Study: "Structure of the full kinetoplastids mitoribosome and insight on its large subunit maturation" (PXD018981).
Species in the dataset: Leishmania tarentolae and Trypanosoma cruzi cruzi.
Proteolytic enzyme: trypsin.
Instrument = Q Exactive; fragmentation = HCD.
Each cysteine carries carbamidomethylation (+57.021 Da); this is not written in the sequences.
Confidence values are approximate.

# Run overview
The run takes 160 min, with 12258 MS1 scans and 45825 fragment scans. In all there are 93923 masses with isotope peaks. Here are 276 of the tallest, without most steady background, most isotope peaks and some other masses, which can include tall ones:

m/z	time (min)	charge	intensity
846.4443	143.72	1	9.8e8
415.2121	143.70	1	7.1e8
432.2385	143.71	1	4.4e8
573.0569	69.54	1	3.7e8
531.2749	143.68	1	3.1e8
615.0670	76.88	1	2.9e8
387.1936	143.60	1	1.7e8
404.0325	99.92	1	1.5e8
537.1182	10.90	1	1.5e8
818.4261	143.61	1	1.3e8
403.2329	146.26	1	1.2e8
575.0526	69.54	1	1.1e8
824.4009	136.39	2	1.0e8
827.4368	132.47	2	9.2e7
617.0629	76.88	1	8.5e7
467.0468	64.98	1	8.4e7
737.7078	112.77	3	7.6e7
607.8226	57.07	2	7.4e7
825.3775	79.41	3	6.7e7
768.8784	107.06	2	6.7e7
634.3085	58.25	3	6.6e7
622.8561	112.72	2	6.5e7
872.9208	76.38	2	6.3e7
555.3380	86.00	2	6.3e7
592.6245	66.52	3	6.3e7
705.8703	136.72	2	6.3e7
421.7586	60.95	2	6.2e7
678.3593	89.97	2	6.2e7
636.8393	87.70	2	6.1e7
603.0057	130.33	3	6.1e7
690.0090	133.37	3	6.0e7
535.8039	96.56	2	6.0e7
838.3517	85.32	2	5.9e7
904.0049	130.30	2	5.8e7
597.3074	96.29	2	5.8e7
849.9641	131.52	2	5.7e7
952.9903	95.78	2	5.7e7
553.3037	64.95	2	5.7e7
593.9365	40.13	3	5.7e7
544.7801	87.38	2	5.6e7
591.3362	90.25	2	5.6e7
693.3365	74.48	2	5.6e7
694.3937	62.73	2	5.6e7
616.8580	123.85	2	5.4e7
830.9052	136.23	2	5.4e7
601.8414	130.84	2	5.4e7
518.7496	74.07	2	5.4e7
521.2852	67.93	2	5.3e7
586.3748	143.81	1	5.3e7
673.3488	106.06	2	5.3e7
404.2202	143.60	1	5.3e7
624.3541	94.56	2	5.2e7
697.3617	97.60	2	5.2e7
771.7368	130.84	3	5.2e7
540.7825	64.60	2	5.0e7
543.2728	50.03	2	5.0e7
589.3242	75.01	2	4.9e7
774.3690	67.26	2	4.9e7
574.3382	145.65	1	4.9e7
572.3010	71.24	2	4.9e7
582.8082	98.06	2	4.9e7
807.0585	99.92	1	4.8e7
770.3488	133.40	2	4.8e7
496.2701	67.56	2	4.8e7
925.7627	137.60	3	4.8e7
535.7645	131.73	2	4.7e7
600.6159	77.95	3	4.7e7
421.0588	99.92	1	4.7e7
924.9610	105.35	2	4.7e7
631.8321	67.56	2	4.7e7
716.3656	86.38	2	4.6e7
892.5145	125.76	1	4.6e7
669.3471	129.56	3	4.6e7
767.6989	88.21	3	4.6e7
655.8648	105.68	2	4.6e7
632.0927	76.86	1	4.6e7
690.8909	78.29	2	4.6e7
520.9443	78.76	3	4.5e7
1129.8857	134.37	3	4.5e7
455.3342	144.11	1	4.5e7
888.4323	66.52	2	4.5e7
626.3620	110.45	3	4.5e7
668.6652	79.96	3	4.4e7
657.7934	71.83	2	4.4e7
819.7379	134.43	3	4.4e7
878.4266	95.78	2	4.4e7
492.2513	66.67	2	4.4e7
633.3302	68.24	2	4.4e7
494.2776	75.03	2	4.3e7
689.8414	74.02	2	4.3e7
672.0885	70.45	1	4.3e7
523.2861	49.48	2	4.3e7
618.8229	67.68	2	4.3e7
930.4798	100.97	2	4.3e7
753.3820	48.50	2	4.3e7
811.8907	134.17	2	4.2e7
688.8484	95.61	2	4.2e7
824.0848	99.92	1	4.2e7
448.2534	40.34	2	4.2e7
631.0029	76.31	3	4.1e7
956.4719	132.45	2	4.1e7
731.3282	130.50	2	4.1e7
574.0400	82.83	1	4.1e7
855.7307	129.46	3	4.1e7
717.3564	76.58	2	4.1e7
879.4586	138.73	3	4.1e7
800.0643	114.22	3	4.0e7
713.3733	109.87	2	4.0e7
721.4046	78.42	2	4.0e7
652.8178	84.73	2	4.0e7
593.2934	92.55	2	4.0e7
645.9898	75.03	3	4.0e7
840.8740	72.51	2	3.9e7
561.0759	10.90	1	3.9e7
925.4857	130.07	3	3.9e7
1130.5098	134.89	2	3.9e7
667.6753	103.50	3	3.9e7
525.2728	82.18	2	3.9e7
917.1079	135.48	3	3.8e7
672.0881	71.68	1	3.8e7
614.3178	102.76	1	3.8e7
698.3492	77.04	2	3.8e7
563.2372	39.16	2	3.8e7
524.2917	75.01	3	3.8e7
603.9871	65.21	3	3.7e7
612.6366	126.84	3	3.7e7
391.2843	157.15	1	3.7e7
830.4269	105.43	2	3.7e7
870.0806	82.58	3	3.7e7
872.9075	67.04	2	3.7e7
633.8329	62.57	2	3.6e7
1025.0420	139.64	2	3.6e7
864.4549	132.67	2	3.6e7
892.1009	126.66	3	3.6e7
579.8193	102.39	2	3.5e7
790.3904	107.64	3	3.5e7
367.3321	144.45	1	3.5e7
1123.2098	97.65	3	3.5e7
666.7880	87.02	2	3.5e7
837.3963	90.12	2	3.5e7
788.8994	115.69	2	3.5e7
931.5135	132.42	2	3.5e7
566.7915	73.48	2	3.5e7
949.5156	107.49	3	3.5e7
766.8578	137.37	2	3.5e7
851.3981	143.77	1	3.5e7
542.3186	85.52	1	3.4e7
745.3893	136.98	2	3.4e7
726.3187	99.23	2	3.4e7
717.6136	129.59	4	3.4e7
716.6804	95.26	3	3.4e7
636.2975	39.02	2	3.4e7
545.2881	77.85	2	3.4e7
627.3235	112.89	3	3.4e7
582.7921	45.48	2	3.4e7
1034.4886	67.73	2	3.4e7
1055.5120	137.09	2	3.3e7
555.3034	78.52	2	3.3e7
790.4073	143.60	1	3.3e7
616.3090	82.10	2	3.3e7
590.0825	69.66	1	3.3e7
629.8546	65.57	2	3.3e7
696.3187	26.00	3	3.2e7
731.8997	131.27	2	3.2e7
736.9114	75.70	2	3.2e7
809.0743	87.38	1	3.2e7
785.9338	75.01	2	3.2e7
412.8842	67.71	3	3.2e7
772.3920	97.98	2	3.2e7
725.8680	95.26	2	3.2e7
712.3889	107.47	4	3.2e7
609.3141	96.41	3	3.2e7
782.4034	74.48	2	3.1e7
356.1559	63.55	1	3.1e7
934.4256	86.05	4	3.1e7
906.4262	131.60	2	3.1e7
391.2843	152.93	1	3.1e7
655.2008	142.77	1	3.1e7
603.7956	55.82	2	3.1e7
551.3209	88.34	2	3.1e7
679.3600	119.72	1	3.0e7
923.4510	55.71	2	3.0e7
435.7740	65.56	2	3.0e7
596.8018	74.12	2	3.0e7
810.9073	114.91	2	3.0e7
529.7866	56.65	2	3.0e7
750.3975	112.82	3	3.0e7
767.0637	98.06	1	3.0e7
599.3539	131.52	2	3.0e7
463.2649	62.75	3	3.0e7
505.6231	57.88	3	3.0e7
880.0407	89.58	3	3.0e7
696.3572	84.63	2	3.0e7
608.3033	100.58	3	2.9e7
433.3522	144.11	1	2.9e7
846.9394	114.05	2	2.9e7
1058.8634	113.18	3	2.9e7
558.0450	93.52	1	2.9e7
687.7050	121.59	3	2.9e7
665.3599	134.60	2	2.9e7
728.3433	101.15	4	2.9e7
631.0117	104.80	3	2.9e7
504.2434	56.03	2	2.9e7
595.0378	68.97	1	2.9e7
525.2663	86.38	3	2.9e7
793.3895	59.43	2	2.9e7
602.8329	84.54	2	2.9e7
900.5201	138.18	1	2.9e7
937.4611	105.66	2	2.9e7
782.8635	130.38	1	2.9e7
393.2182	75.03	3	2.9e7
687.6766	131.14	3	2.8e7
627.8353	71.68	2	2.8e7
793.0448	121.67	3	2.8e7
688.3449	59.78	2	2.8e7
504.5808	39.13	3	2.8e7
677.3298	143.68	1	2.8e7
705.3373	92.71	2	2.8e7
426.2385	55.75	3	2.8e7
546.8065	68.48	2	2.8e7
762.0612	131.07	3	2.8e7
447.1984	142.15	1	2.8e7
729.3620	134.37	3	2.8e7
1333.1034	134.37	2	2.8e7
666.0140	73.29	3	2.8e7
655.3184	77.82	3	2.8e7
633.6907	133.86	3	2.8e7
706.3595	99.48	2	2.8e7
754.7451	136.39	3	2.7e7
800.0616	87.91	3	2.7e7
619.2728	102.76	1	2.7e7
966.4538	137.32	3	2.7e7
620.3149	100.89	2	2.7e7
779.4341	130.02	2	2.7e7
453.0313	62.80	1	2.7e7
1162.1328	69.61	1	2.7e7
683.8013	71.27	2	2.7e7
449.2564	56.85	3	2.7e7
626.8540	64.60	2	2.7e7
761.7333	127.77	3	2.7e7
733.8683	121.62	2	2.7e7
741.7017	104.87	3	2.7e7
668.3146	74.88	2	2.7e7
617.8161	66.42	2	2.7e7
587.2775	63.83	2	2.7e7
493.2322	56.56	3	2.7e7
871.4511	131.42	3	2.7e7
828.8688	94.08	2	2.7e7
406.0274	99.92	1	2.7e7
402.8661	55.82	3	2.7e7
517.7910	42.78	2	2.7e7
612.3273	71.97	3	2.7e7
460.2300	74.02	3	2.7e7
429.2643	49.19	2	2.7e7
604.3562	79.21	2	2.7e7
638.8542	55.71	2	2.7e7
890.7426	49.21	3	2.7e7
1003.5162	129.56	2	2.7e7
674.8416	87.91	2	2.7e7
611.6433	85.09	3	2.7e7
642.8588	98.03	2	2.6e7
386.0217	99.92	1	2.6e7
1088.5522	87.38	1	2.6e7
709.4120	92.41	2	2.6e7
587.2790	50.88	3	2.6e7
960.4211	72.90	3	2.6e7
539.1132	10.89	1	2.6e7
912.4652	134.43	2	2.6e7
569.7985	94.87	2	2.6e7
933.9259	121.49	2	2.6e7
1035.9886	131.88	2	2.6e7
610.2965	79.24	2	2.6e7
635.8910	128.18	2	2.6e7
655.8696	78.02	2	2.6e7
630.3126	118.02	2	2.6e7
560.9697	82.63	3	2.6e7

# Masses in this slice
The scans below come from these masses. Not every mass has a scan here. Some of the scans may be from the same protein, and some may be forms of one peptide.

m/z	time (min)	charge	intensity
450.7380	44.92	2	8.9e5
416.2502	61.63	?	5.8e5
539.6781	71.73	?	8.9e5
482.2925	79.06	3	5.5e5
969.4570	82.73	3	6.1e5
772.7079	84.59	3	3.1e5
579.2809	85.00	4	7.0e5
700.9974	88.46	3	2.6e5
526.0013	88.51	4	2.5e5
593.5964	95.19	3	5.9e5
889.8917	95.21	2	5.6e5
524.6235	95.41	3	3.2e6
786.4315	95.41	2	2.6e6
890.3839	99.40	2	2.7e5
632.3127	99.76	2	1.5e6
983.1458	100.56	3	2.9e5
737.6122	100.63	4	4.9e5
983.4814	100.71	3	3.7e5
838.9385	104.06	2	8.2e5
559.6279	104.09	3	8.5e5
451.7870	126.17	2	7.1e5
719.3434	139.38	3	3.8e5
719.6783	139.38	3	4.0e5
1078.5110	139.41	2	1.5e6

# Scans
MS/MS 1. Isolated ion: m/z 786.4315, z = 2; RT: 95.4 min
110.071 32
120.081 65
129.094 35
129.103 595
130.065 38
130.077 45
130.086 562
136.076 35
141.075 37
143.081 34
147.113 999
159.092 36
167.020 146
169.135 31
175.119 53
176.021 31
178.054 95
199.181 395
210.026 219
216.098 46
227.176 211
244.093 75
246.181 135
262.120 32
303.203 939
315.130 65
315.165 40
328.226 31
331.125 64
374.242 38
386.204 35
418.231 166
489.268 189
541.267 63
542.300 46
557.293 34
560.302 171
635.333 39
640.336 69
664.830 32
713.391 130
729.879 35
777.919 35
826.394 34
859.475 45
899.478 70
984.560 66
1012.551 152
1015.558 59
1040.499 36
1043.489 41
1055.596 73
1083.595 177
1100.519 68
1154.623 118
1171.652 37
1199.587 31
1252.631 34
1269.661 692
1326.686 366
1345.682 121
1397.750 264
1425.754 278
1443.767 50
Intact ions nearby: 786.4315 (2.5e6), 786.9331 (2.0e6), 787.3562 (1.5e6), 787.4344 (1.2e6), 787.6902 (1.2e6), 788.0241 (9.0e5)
Best hit: LLTNDRWLAADGVK
Certainty: 0.99
Competing matches: none in contention
Source protein: Uncharacterized protein (LtaPh_0304900, A0A640KCT2)
What each peak is: 147.113: y1, 246.181: y2, 303.203: y3, 418.231: y4, 489.268: y5, 560.302: y6, 859.475: y8, 1015.558: y9, 1345.682: y12, 729.879: y13++, 227.176: b2, 328.226: b3, 557.293: b5, 713.391: b6, 899.478: b7, 1012.551: b8, 1083.595: b9, 542.300: b9++, 1154.623: b10, 1269.661: b11, 635.333: b11++, 1326.686: b12, 1425.754: b13, 129.103: y1-H2O, 130.086: y1-NH3, 664.830: y12-NH3++, 1252.631: b11-NH3, 199.181: a2, 984.560: a8, 1055.596: a9, 1397.750: a13, 777.919: p-NH3++, 143.081: int AA, 216.098: int TN, 244.093: int ADG, 315.130: int AADG, 331.125: int TND, 159.092: imm W

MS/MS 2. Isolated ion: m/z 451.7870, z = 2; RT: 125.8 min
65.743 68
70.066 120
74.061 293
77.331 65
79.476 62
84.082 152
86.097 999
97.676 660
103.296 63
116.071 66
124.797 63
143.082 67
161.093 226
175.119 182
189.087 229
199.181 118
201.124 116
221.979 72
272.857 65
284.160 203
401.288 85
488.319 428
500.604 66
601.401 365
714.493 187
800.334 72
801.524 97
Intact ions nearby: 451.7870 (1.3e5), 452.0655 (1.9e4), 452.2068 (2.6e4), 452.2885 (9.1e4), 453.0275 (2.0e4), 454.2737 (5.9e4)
Best hit: TSLLSLLR
Certainty: 0.99
Competing matches: none in contention
Source protein: Uncharacterized protein (LtaPh_0304900, A0A640KCT2)
What each peak is: 175.119: y1, 401.288: y3, 488.319: y4, 601.401: y5, 714.493: y6, 801.524: y7, 189.087: b2, 284.160: b3-H2O, 74.061: a1, 161.093: a2, 201.124: int SL, 86.097: imm L/I

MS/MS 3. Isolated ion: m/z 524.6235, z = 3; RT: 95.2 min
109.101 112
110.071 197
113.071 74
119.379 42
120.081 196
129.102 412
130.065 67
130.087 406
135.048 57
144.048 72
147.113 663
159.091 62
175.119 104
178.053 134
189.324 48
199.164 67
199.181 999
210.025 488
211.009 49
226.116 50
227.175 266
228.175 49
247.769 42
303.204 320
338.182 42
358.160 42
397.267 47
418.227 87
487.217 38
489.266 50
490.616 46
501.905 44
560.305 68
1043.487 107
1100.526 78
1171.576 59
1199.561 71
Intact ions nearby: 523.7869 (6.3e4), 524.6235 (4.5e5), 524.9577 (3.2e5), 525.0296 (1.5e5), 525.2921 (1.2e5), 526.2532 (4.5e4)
Same neutral mass as scan 1, in a different charge state and at about the same time. The peaks in common include scan 1's b2, y1, y3, y4, y5 and y6.
Best hit: LLTNDRWLAADGVK
Certainty: 0.90
Competing matches: none in contention
Source protein: Uncharacterized protein (LtaPh_0304900, A0A640KCT2)
What each peak is: 147.113: y1, 303.204: y3, 418.227: y4, 489.266: y5, 560.305: y6, 227.175: b2, 129.102: y1-H2O, 130.087: y1-NH3, 199.181: a2, 159.091: imm W

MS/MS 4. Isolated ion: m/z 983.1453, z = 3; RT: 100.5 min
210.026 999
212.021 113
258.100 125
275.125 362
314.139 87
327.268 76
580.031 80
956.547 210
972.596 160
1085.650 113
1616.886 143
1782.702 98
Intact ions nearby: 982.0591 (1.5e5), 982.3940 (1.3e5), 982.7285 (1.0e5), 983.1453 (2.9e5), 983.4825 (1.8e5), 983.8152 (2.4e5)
Best hit: HHTSSGTGLSNDHGSSDNALSLTALQLAR
Certainty: 0.60
Competing matches: another sequence or form (0.40)
Source protein: Uncharacterized protein (LtaPh_0304900, A0A640KCT2), if the peptide is right
What each peak is: 972.596: y9, 1085.650: y10, 1616.886: y16, 275.125: b2

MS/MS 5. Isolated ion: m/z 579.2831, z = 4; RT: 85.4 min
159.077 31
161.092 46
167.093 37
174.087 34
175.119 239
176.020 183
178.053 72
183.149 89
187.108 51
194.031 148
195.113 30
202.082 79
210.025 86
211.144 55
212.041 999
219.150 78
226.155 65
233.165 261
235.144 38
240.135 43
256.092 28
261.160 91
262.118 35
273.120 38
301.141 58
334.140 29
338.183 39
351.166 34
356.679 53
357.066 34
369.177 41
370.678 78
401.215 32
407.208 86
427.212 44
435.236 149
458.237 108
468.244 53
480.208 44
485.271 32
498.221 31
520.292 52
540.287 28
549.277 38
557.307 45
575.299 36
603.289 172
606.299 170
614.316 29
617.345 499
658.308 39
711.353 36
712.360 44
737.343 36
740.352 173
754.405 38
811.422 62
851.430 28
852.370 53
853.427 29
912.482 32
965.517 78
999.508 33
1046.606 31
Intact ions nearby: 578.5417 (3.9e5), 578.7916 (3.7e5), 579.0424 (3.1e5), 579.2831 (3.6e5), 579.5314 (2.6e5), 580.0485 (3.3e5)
Best hit: GRYPEHLFADESTGHPIMTR
Certainty: 0.99
Competing matches: none in contention
Source protein: Uncharacterized protein (LtaPh_0304900, A0A640KCT2)
What each peak is: 175.119: y1, 407.208: y3, 520.292: y4, 617.345: y5, 754.405: y6, 811.422: y7, 912.482: y8, 999.508: y9, 603.289: b5, 740.352: b6, 370.678: b6++, 853.427: b7, 658.308: b11++, 334.140: int FAD
Probably co-isolated: EKEVQPGVNRVVQDMGNPYR, charge 4, m/z 579.55; its peaks: 338.183: y2, 435.236: y3, 549.277: y4, 606.299: y5, 614.316: b5, 737.343: y6, 852.370: y7

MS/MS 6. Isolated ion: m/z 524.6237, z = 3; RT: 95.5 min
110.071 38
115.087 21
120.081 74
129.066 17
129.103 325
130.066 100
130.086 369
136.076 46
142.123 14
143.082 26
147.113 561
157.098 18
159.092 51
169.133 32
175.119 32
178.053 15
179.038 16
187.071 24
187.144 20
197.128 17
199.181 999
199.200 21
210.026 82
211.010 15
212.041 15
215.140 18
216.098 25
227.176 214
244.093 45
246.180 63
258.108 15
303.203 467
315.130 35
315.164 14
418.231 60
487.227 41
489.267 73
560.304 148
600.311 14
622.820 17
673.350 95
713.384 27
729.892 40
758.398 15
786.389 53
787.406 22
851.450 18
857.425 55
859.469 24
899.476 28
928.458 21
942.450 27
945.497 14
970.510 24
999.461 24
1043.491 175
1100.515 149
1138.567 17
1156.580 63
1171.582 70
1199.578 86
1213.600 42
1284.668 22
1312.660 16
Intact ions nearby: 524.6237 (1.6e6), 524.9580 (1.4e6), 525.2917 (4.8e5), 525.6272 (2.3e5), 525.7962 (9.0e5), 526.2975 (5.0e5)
The same precursor as scan 3 and at about the same time. Shared peaks include that scan's b2, y1, y3, y4, y5 and y6.
Best hit: LLTNDRWLAADGVK
Certainty: 0.99
Competing matches: none in contention
Source protein: Uncharacterized protein (LtaPh_0304900, A0A640KCT2)
What each peak is: 147.113: y1, 246.180: y2, 303.203: y3, 418.231: y4, 489.267: y5, 560.304: y6, 859.469: y8, 622.820: y11++, 673.350: y12++, 729.892: y13++, 227.176: b2, 899.476: b7, 129.103: y1-H2O, 130.086: y1-NH3, 199.181: a2, 115.087: int AA-CO, 143.082: int AA, 157.098: int GV, 187.071: int AD, 187.144: int LT-CO, 197.128: int LT-H2O, 215.140: int LT, 216.098: int TN, 244.093: int ADG, 258.108: int AAD, 315.130: int AADG, 487.227: int TNDR, 159.092: imm W

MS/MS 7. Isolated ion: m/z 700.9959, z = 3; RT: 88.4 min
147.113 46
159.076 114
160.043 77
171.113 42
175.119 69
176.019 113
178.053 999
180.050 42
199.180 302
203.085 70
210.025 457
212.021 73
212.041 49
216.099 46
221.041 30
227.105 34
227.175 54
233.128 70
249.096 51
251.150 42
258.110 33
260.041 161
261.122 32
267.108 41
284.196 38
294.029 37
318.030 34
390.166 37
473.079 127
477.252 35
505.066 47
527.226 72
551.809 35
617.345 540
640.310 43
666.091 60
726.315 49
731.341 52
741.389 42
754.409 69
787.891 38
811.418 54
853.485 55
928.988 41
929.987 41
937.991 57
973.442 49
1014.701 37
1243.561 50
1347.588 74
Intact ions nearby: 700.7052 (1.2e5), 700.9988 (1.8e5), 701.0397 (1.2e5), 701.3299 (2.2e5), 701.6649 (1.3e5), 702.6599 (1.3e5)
Against scan 5, this peptide measures about 213.14 Da lighter. Recurring here: scan 5's y1, y5, y6 and y7. Moved by the same mass: that scan's b6 to 527.226 (b4 here).
Best hit: YPEHLFADESTGHPIMTR
Certainty: 0.99
Competing matches: none in contention
Source protein: Uncharacterized protein (LtaPh_0304900, A0A640KCT2)
What each peak is: 175.119: y1, 617.345: y5, 754.409: y6, 811.418: y7, 1243.561: y11, 731.341: y13++, 787.891: y14++, 261.122: b2, 390.166: b3, 527.226: b4, 640.310: b5, 973.442: b8, 1347.588: b12, 233.128: a2

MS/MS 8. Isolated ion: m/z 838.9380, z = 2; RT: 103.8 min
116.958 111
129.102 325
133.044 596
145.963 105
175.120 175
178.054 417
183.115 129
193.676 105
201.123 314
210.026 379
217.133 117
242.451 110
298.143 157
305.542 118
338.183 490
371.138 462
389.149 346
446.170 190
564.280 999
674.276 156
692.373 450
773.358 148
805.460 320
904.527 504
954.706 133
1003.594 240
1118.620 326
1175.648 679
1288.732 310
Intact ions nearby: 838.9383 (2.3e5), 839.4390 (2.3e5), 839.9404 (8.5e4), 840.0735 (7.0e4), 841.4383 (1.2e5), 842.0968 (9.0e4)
Best hit: EVCLGDVVLKPEYR
Certainty: 0.99
Competing matches: none in contention
Source protein: Uncharacterized protein (LtaPh_0304900, A0A640KCT2)
What each peak is: 175.120: y1, 338.183: y2, 564.280: y4, 692.373: y5, 805.460: y6, 904.527: y7, 1003.594: y8, 1118.620: y9, 1175.648: y10, 1288.732: y11, 389.149: b3, 674.276: b6, 773.358: b7, 371.138: b3-H2O, 201.123: a2, 446.170: int CLGD, 133.044: imm C(cam)

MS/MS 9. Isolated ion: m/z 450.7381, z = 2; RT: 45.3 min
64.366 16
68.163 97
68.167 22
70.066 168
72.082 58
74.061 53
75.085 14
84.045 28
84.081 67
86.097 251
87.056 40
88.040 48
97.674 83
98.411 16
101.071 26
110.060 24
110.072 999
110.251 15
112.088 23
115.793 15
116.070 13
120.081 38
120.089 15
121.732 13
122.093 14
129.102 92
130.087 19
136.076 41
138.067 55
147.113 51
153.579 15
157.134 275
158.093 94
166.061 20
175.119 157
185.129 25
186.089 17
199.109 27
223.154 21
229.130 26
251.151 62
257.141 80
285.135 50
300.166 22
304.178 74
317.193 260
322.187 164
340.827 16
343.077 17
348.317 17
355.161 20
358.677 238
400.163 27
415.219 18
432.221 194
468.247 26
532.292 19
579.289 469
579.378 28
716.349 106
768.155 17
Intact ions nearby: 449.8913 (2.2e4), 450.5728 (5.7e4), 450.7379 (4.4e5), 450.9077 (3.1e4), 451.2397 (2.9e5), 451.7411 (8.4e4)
Best hit: ALHFDAAR
Certainty: 0.99
Competing matches: none in contention
Source protein: Uncharacterized protein (LtaPh_0304900, A0A640KCT2)
What each peak is: 175.119: y1, 317.193: y3, 432.221: y4, 579.289: y5, 716.349: y6, 358.677: y6++, 415.219: y7++, 185.129: b2, 322.187: b3, 158.093: y1-NH3, 229.130: y2-NH3, 300.166: y3-NH3, 304.178: b3-H2O, 157.134: a2, 223.154: int LH-CO, 251.151: int LH, 257.141: int HF-CO, 285.135: int HF, 400.163: int HFD, 86.097: imm L/I, 88.040: imm D, 110.072: imm H, 112.088: imm R-NH3, 120.081: imm F

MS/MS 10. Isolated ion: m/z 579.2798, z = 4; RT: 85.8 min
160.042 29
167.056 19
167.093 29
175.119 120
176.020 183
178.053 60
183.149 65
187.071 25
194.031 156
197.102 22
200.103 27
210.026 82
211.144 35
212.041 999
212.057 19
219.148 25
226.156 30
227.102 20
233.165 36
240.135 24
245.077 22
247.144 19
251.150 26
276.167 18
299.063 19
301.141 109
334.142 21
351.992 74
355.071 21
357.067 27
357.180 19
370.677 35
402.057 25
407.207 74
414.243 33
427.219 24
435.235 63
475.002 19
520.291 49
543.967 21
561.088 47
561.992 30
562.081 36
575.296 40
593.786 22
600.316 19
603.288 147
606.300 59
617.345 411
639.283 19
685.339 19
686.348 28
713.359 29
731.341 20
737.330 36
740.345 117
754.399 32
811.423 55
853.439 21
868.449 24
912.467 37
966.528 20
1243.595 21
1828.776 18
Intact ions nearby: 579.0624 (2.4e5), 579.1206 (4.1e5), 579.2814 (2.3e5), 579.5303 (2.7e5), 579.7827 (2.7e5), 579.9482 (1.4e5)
The same precursor as scan 5 and at about the same time. Shared peaks include that scan's b7, y1, y3, y4, y5, y6, y7 and y8.
Best hit: GRYPEHLFADESTGHPIMTR
Certainty: 0.99
Competing matches: none in contention
Source protein: Uncharacterized protein (LtaPh_0304900, A0A640KCT2)
What each peak is: 175.119: y1, 276.167: y2, 407.207: y3, 520.291: y4, 617.345: y5, 754.399: y6, 811.423: y7, 912.467: y8, 731.341: y13++, 603.288: b5, 740.345: b6, 370.677: b6++, 853.439: b7, 427.219: b7++, 593.786: b10++, 600.316: y5-NH3, 197.102: b2-NH3, 575.296: a5, 334.142: int FAD

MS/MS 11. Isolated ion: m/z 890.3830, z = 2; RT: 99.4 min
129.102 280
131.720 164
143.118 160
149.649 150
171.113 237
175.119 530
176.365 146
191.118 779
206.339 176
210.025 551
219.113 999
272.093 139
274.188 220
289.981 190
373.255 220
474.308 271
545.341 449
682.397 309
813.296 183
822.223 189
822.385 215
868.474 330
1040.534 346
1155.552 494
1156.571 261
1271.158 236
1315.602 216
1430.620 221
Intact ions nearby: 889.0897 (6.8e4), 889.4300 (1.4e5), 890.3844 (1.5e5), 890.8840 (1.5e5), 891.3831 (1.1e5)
Best hit: AFMDCN(deam)GDWHATVVR
Certainty: 0.99
Competing matches: none in contention
Source protein: Uncharacterized protein (LtaPh_0304900, A0A640KCT2)
What each peak is: 175.119: y1, 274.188: y2, 373.255: y3, 474.308: y4, 545.341: y5, 682.397: y6, 868.474: y7, 1040.534: y9, 1155.552: y10, 1315.602: y11, 1430.620: y12, 219.113: b2, 191.118: a2

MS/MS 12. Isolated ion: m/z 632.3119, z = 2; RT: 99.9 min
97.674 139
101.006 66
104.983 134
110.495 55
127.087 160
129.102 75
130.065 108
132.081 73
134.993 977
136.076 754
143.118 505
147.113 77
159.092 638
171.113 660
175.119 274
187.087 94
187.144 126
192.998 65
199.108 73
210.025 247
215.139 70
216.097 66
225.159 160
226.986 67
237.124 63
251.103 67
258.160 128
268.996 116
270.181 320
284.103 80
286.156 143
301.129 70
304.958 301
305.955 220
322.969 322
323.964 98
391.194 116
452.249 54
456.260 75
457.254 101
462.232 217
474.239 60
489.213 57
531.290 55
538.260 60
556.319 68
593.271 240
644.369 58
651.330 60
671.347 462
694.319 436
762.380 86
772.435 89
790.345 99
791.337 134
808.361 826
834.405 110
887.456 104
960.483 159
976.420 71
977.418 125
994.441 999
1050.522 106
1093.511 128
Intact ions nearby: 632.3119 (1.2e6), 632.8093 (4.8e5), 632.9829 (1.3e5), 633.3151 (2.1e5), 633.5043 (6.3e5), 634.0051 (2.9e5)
Best hit: GLVWNTMASER
Certainty: 0.99
Competing matches: none in contention
Source protein: Uncharacterized protein (LtaPh_0304900, A0A640KCT2)
What each peak is: 175.119: y1, 391.194: y3, 462.232: y4, 593.271: y5, 694.319: y6, 808.361: y7, 994.441: y8, 1093.511: y9, 171.113: b2, 270.181: b3, 456.260: b4, 671.347: b6, 790.345: y7-H2O, 791.337: y7-NH3, 977.418: y8-NH3, 489.213: y8-NH3++, 143.118: a2, 216.097: int NT, 258.160: int VW-CO, 286.156: int VW, 301.129: int WN, 159.092: imm W
Probably co-isolated: RSAAAVDYTPTYFAAYK, charge 3, m/z 632.31; its peaks: 147.113: y1, 452.249: y4, 457.254: b5, 556.319: b6, 762.380: y6, 834.405: b8, 960.483: y8

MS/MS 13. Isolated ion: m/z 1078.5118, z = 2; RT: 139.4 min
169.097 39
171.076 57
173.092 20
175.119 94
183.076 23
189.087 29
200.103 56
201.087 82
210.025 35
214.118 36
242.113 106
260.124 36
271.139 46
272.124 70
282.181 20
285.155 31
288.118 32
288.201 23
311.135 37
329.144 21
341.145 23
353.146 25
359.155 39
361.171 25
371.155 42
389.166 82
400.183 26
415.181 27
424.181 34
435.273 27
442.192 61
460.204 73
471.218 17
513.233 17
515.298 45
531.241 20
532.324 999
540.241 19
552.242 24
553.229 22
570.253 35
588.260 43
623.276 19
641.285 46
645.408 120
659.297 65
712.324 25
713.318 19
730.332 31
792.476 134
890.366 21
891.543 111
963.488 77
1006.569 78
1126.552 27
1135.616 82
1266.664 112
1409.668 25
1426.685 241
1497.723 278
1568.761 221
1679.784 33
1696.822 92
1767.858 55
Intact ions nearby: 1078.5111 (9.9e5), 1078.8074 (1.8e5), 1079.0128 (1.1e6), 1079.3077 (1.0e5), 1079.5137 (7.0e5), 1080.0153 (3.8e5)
Best hit: TSAEAQAACMEDVFIPFLR
Certainty: 0.99
Competing matches: none in contention
Source protein: Uncharacterized protein (LtaPh_0304900, A0A640KCT2)
What each peak is: 175.119: y1, 288.201: y2, 435.273: y3, 532.324: y4, 645.408: y5, 792.476: y6, 891.543: y7, 1006.569: y8, 1135.616: y9, 1266.664: y10, 1426.685: y11, 1497.723: y12, 1568.761: y13, 1696.822: y14, 1767.858: y15, 189.087: b2, 260.124: b3, 389.166: b4, 460.204: b5, 588.260: b6, 659.297: b7, 730.332: b8, 890.366: b9, 515.298: y4-NH3, 1409.668: y11-NH3, 1679.784: y14-NH3, 171.076: b2-H2O, 242.113: b3-H2O, 371.155: b4-H2O, 442.192: b5-H2O, 570.253: b6-H2O, 641.285: b7-H2O, 712.324: b8-H2O, 361.171: a4, 173.092: int AE-CO, 183.076: int AE-H2O, 200.103: int AQ, 201.087: int AE, 271.139: int AQA, 272.124: int AEA, 288.118: int SAE, 311.135: int EAQ-H2O, 329.144: int EAQ, 359.155: int SAEA, 400.183: int AEAQ

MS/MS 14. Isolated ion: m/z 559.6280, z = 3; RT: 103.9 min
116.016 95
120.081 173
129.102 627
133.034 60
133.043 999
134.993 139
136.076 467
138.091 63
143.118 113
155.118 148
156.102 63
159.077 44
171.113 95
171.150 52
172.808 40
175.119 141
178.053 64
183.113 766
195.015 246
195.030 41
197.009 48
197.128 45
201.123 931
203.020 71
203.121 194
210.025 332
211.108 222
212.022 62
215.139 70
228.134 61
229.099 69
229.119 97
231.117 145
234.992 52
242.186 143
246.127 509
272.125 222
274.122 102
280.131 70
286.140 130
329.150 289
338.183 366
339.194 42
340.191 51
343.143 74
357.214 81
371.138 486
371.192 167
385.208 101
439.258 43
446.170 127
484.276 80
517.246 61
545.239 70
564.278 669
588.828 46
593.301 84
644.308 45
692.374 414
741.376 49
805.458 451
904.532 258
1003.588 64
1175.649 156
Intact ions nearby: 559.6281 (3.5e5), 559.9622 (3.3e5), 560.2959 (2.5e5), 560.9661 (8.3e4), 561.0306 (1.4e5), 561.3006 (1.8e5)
Same neutral mass as scan 8, in a different charge state and at about the same time. Shared peaks include that scan's y1, y2, y4, y5, y6, y7, y8 and y10.
Best hit: EVCLGDVVLKPEYR
Certainty: 0.99
Competing matches: none in contention
Source protein: Uncharacterized protein (LtaPh_0304900, A0A640KCT2)
What each peak is: 175.119: y1, 338.183: y2, 564.278: y4, 692.374: y5, 805.458: y6, 904.532: y7, 1003.588: y8, 1175.649: y10, 229.119: b2, 211.108: b2-H2O, 371.138: b3-H2O, 201.123: a2, 272.125: int GDV, 286.140: int LGD, 371.192: int GDVV, 385.208: int LGDV, 446.170: int CLGD, 133.043: imm C(cam), 136.076: imm Y

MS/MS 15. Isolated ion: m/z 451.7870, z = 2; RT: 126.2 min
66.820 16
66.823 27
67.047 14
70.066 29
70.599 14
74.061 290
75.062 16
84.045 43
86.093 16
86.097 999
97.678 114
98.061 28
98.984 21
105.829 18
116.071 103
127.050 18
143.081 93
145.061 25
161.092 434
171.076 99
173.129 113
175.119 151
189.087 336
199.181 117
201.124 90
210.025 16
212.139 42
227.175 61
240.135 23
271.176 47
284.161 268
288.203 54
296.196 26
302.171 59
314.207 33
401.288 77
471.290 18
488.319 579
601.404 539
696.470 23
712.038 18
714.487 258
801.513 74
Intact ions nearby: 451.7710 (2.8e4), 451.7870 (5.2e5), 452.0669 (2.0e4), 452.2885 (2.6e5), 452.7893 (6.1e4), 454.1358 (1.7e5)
Same precursor as scan 2 and at about the same time. Shared peaks include that scan's b2, y1, y3, y4, y5, y6 and y7.
Best hit: TSLLSLLR
Certainty: 0.99
Competing matches: none in contention
Source protein: Uncharacterized protein (LtaPh_0304900, A0A640KCT2)
What each peak is: 175.119: y1, 288.203: y2, 401.288: y3, 488.319: y4, 601.404: y5, 714.487: y6, 801.513: y7, 189.087: b2, 302.171: b3, 271.176: y2-NH3, 471.290: y4-NH3, 696.470: y6-H2O, 171.076: b2-H2O, 284.161: b3-H2O, 74.061: a1, 161.092: a2, 173.129: int SL-CO, 199.181: int LL-CO, 201.124: int SL, 227.175: int LL, 296.196: int SLL-H2O, 314.207: int SLL, 86.097: imm L/I

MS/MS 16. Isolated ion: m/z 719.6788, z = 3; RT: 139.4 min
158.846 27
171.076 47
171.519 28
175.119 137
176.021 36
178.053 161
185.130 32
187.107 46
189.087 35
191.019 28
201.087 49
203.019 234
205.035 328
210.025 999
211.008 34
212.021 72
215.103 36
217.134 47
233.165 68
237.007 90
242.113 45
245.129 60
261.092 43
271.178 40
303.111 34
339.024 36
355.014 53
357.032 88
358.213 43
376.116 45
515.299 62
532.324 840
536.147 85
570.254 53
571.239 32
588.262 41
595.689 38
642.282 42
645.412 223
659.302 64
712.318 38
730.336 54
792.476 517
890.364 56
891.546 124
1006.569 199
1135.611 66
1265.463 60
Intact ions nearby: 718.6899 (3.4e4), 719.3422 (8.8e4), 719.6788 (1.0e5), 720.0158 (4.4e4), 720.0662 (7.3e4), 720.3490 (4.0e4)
Best hit: TSAEAQAACMEDVFIPFLR as its M+1 isotope
Certainty: 0.99
Competing matches: none in contention
Source protein: Uncharacterized protein (LtaPh_0304900, A0A640KCT2)
What each peak is: 175.119: y1, 532.324: y4, 645.412: y5, 792.476: y6, 891.546: y7, 1006.569: y8, 1135.611: y9, 189.087: b2, 588.262: b6, 659.302: b7, 730.336: b8, 890.364: b9, 1265.463: b12, 271.178: y2-NH3, 515.299: y4-NH3, 171.076: b2-H2O, 242.113: b3-H2O, 570.254: b6-H2O, 571.239: b6-NH3, 642.282: b7-NH3, 712.318: b8-H2O, 187.107: int DV-CO, 201.087: int AE, 215.103: int DV, 217.134: int PF-CO, 245.129: int PF, 261.092: int ME, 303.111: int AAC, 358.213: int FIP, 376.116: int MED, 536.147: int CMED

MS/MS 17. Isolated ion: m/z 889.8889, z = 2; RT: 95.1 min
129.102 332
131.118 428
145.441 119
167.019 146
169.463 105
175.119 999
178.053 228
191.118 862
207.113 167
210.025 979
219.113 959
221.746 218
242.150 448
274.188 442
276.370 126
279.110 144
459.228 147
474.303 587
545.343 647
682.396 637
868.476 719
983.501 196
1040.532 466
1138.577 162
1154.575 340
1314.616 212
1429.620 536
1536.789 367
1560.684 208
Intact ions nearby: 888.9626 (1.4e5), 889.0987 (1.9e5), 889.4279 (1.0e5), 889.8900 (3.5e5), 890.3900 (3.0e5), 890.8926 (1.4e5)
Relative to scan 11, this peptide measures about 0.99 Da lighter. Shared peaks include scan 11's b2, y1, y2, y4, y5, y6, y7 and y9. Moved by the same mass: that scan's y10 to 1154.575, y11 to 1314.616, y12 to 1429.620.
Best hit: AFMDCNGDWHATVVR
Certainty: 0.99
Competing matches: none in contention
Source protein: Uncharacterized protein (LtaPh_0304900, A0A640KCT2)
What each peak is: 175.119: y1, 274.188: y2, 474.303: y4, 545.343: y5, 682.396: y6, 868.476: y7, 983.501: y8, 1040.532: y9, 1154.575: y10, 1314.616: y11, 1429.620: y12, 1560.684: y13, 219.113: b2, 191.118: a2

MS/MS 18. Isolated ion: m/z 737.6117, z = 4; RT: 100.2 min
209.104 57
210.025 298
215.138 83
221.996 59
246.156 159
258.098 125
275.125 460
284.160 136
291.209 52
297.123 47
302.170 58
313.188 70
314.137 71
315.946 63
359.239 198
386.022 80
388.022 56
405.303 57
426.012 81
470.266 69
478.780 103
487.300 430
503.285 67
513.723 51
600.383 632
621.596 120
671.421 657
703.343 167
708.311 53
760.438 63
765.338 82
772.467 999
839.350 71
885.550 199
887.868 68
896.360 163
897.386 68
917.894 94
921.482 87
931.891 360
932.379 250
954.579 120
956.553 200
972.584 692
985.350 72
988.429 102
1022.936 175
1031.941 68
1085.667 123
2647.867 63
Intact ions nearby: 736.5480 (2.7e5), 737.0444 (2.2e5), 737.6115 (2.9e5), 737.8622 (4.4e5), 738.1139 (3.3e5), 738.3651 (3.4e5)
Best hit: HHTSSGTGLSNDHGSSDNALSLTALQLAR
Certainty: 0.99
Competing matches: none in contention
Source protein: Uncharacterized protein (LtaPh_0304900, A0A640KCT2)
What each peak is: 246.156: y2, 359.239: y3, 487.300: y4, 600.383: y5, 671.421: y6, 772.467: y7, 885.550: y8, 972.584: y9, 1085.667: y10, 703.343: y28++++, 275.125: b2, 708.311: b7, 765.338: b8, 839.350: b17++, 896.360: b18++, 931.891: b19++, 621.596: b19+++, 988.429: b20++, 1031.941: b21++, 470.266: y4-NH3, 954.579: y9-H2O, 887.868: b18-NH3++, 1022.936: b21-H2O++, 215.138: int LT, 284.160: int SLT-H2O, 302.170: int SLT, 313.188: int ALQ

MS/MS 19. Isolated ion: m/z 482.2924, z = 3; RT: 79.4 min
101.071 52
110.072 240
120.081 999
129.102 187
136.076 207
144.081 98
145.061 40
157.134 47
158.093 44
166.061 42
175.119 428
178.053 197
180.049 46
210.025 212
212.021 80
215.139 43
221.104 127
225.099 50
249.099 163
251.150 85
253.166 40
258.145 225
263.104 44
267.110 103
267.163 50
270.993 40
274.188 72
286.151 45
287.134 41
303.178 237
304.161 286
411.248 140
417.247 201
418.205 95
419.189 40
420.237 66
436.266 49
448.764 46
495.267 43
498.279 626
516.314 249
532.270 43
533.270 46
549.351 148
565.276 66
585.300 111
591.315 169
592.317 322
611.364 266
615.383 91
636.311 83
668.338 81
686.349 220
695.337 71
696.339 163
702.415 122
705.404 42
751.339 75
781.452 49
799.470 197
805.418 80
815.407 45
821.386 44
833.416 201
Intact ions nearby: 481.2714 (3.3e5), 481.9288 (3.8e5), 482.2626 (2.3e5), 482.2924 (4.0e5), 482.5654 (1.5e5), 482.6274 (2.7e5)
Best hit: GKHLLPPSVVLER
Certainty: 0.98
Competing matches: none in contention
Source protein: Uncharacterized protein (LtaPh_0304900, A0A640KCT2)
What each peak is: 175.119: y1, 304.161: y2, 417.247: y3, 516.314: y4, 615.383: y5, 702.415: y6, 799.470: y7, 448.764: y8++, 436.266: b4, 549.351: b5, 158.093: y1-NH3, 286.151: y2-H2O, 287.134: y2-NH3, 781.452: y7-H2O, 110.072: imm H
Probably co-isolated: ELRADTFISHVR, charge 3, m/z 481.93; its peaks: 274.188: y2, 411.248: y3, 498.279: y4, 585.300: b5, 611.364: y5, 686.349: b6, 833.416: b7

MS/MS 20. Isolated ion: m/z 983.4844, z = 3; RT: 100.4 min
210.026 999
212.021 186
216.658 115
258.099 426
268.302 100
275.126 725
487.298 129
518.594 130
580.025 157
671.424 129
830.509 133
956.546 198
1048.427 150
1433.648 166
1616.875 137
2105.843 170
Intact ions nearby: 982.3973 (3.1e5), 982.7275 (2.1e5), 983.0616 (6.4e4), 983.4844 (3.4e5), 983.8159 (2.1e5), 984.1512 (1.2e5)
Best hit: HHTSSGTGLSNDHGSSDNALSLTALQLAR as its M+1 isotope
Certainty: 0.60
Competing matches: another sequence or form (0.40)
Source protein: Uncharacterized protein (LtaPh_0304900, A0A640KCT2), if the peptide is right
What each peak is: 487.298: y4, 671.424: y6, 1616.875: y16, 275.126: b2

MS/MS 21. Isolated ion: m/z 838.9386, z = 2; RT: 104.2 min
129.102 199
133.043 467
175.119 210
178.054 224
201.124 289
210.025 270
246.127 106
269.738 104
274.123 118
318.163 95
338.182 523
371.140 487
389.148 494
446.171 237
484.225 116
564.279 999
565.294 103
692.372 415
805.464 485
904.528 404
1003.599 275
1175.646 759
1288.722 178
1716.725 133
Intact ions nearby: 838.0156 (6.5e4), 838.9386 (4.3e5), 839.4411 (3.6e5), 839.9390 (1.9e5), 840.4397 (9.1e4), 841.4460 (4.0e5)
The same neutral mass as scan 14, in a different charge state and at about the same time. Recurring here: that scan's y1, y2, y4, y5, y6, y7, y8 and y10.
Best hit: EVCLGDVVLKPEYR
Certainty: 0.99
Competing matches: none in contention
Source protein: Uncharacterized protein (LtaPh_0304900, A0A640KCT2)
What each peak is: 175.119: y1, 338.182: y2, 564.279: y4, 692.372: y5, 805.464: y6, 904.528: y7, 1003.599: y8, 1175.646: y10, 1288.722: y11, 389.148: b3, 371.140: b3-H2O, 484.225: b4-H2O, 201.124: a2, 246.127: int CL-CO, 274.123: int CL, 446.171: int CLGD, 133.043: imm C(cam)

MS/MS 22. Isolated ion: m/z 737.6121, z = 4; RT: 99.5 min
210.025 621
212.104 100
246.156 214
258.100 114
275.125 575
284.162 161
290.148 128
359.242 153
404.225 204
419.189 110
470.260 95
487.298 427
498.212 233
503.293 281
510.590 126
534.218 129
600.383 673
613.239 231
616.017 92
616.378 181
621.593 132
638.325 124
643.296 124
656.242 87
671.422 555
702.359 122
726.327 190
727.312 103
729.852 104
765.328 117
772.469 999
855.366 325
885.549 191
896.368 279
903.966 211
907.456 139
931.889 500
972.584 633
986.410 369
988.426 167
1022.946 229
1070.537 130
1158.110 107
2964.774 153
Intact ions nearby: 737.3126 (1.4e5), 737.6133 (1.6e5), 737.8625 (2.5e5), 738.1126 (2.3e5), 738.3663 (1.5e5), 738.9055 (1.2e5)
Same precursor as scan 18. The peaks in common include that scan's y2, y3, y4, y5, y6, y7, y8 and y9.
Best hit: HHTSSGTGLSNDHGSSDNALSLTALQLAR
Certainty: 0.90
Competing matches: none in contention
Source protein: Uncharacterized protein (LtaPh_0304900, A0A640KCT2)
What each peak is: 246.156: y2, 359.242: y3, 487.298: y4, 600.383: y5, 671.422: y6, 772.469: y7, 885.549: y8, 972.584: y9, 275.125: b2, 765.328: b8, 896.368: b18++, 931.889: b19++, 621.593: b19+++, 988.426: b20++, 1022.946: b21-H2O++

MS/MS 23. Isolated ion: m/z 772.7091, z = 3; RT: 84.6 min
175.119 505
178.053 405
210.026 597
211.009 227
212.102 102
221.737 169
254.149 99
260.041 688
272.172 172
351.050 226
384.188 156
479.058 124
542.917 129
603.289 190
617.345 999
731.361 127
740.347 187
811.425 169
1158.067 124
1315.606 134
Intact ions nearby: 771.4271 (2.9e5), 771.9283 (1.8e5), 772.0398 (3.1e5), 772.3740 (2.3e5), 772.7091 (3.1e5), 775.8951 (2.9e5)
Best hit: GRYPEHLFADESTGHPIMTR as its M+2 isotope
Certainty: 0.90
Competing matches: none in contention
Source protein: Uncharacterized protein (LtaPh_0304900, A0A640KCT2)
What each peak is: 175.119: y1, 617.345: y5, 811.425: y7, 603.289: b5, 740.347: b6, 1315.606: b11

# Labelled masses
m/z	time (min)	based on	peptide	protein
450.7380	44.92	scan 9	ALHFDAAR	Uncharacterized protein (A0A640KCT2)
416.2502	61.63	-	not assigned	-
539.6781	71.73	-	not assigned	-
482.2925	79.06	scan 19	GKHLLPPSVVLER	Uncharacterized protein (A0A640KCT2)
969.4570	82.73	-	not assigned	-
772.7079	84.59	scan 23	GRYPEHLFADESTGHPIMTR as its M+2 isotope	Uncharacterized protein (A0A640KCT2)
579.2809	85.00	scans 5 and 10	GRYPEHLFADESTGHPIMTR	Uncharacterized protein (A0A640KCT2)
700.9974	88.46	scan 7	YPEHLFADESTGHPIMTR	Uncharacterized protein (A0A640KCT2)
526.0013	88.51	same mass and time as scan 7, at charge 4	YPEHLFADESTGHPIMTR	Uncharacterized protein (A0A640KCT2)
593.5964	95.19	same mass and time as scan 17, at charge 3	AFMDCNGDWHATVVR	Uncharacterized protein (A0A640KCT2)
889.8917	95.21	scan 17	AFMDCNGDWHATVVR	Uncharacterized protein (A0A640KCT2)
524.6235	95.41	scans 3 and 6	LLTNDRWLAADGVK	Uncharacterized protein (A0A640KCT2)
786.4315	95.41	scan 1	LLTNDRWLAADGVK	Uncharacterized protein (A0A640KCT2)
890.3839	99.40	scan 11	AFMDCN(deam)GDWHATVVR	Uncharacterized protein (A0A640KCT2)
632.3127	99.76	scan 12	GLVWNTMASER	Uncharacterized protein (A0A640KCT2)
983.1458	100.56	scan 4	HHTSSGTGLSNDHGSSDNALSLTALQLAR (uncertain)	Uncharacterized protein (A0A640KCT2), if the peptide is right
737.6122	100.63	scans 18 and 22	HHTSSGTGLSNDHGSSDNALSLTALQLAR	Uncharacterized protein (A0A640KCT2)
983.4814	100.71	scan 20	HHTSSGTGLSNDHGSSDNALSLTALQLAR as its M+1 isotope (uncertain)	Uncharacterized protein (A0A640KCT2), if the peptide is right
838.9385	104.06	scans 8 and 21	EVCLGDVVLKPEYR	Uncharacterized protein (A0A640KCT2)
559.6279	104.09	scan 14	EVCLGDVVLKPEYR	Uncharacterized protein (A0A640KCT2)
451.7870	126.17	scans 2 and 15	TSLLSLLR	Uncharacterized protein (A0A640KCT2)
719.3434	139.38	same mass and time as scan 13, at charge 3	TSAEAQAACMEDVFIPFLR	Uncharacterized protein (A0A640KCT2)
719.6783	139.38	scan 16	TSAEAQAACMEDVFIPFLR as its M+1 isotope	Uncharacterized protein (A0A640KCT2)
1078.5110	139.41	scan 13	TSAEAQAACMEDVFIPFLR	Uncharacterized protein (A0A640KCT2)

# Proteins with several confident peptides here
- Scans 1, 2, 3, 5, 6, 7, 8, 9, 10, 11, 12, 13, 14, 15, 16, 17, 18, 19, 21, 22 and 23: 11 peptides of Uncharacterized protein (LtaPh_0304900, A0A640KCT2). These scans cover residues 711-725, 740-750, 757-770, 791-837, 890-911 and 923-964 of its 2162 residues. Scans 4 and 20 may belong here too.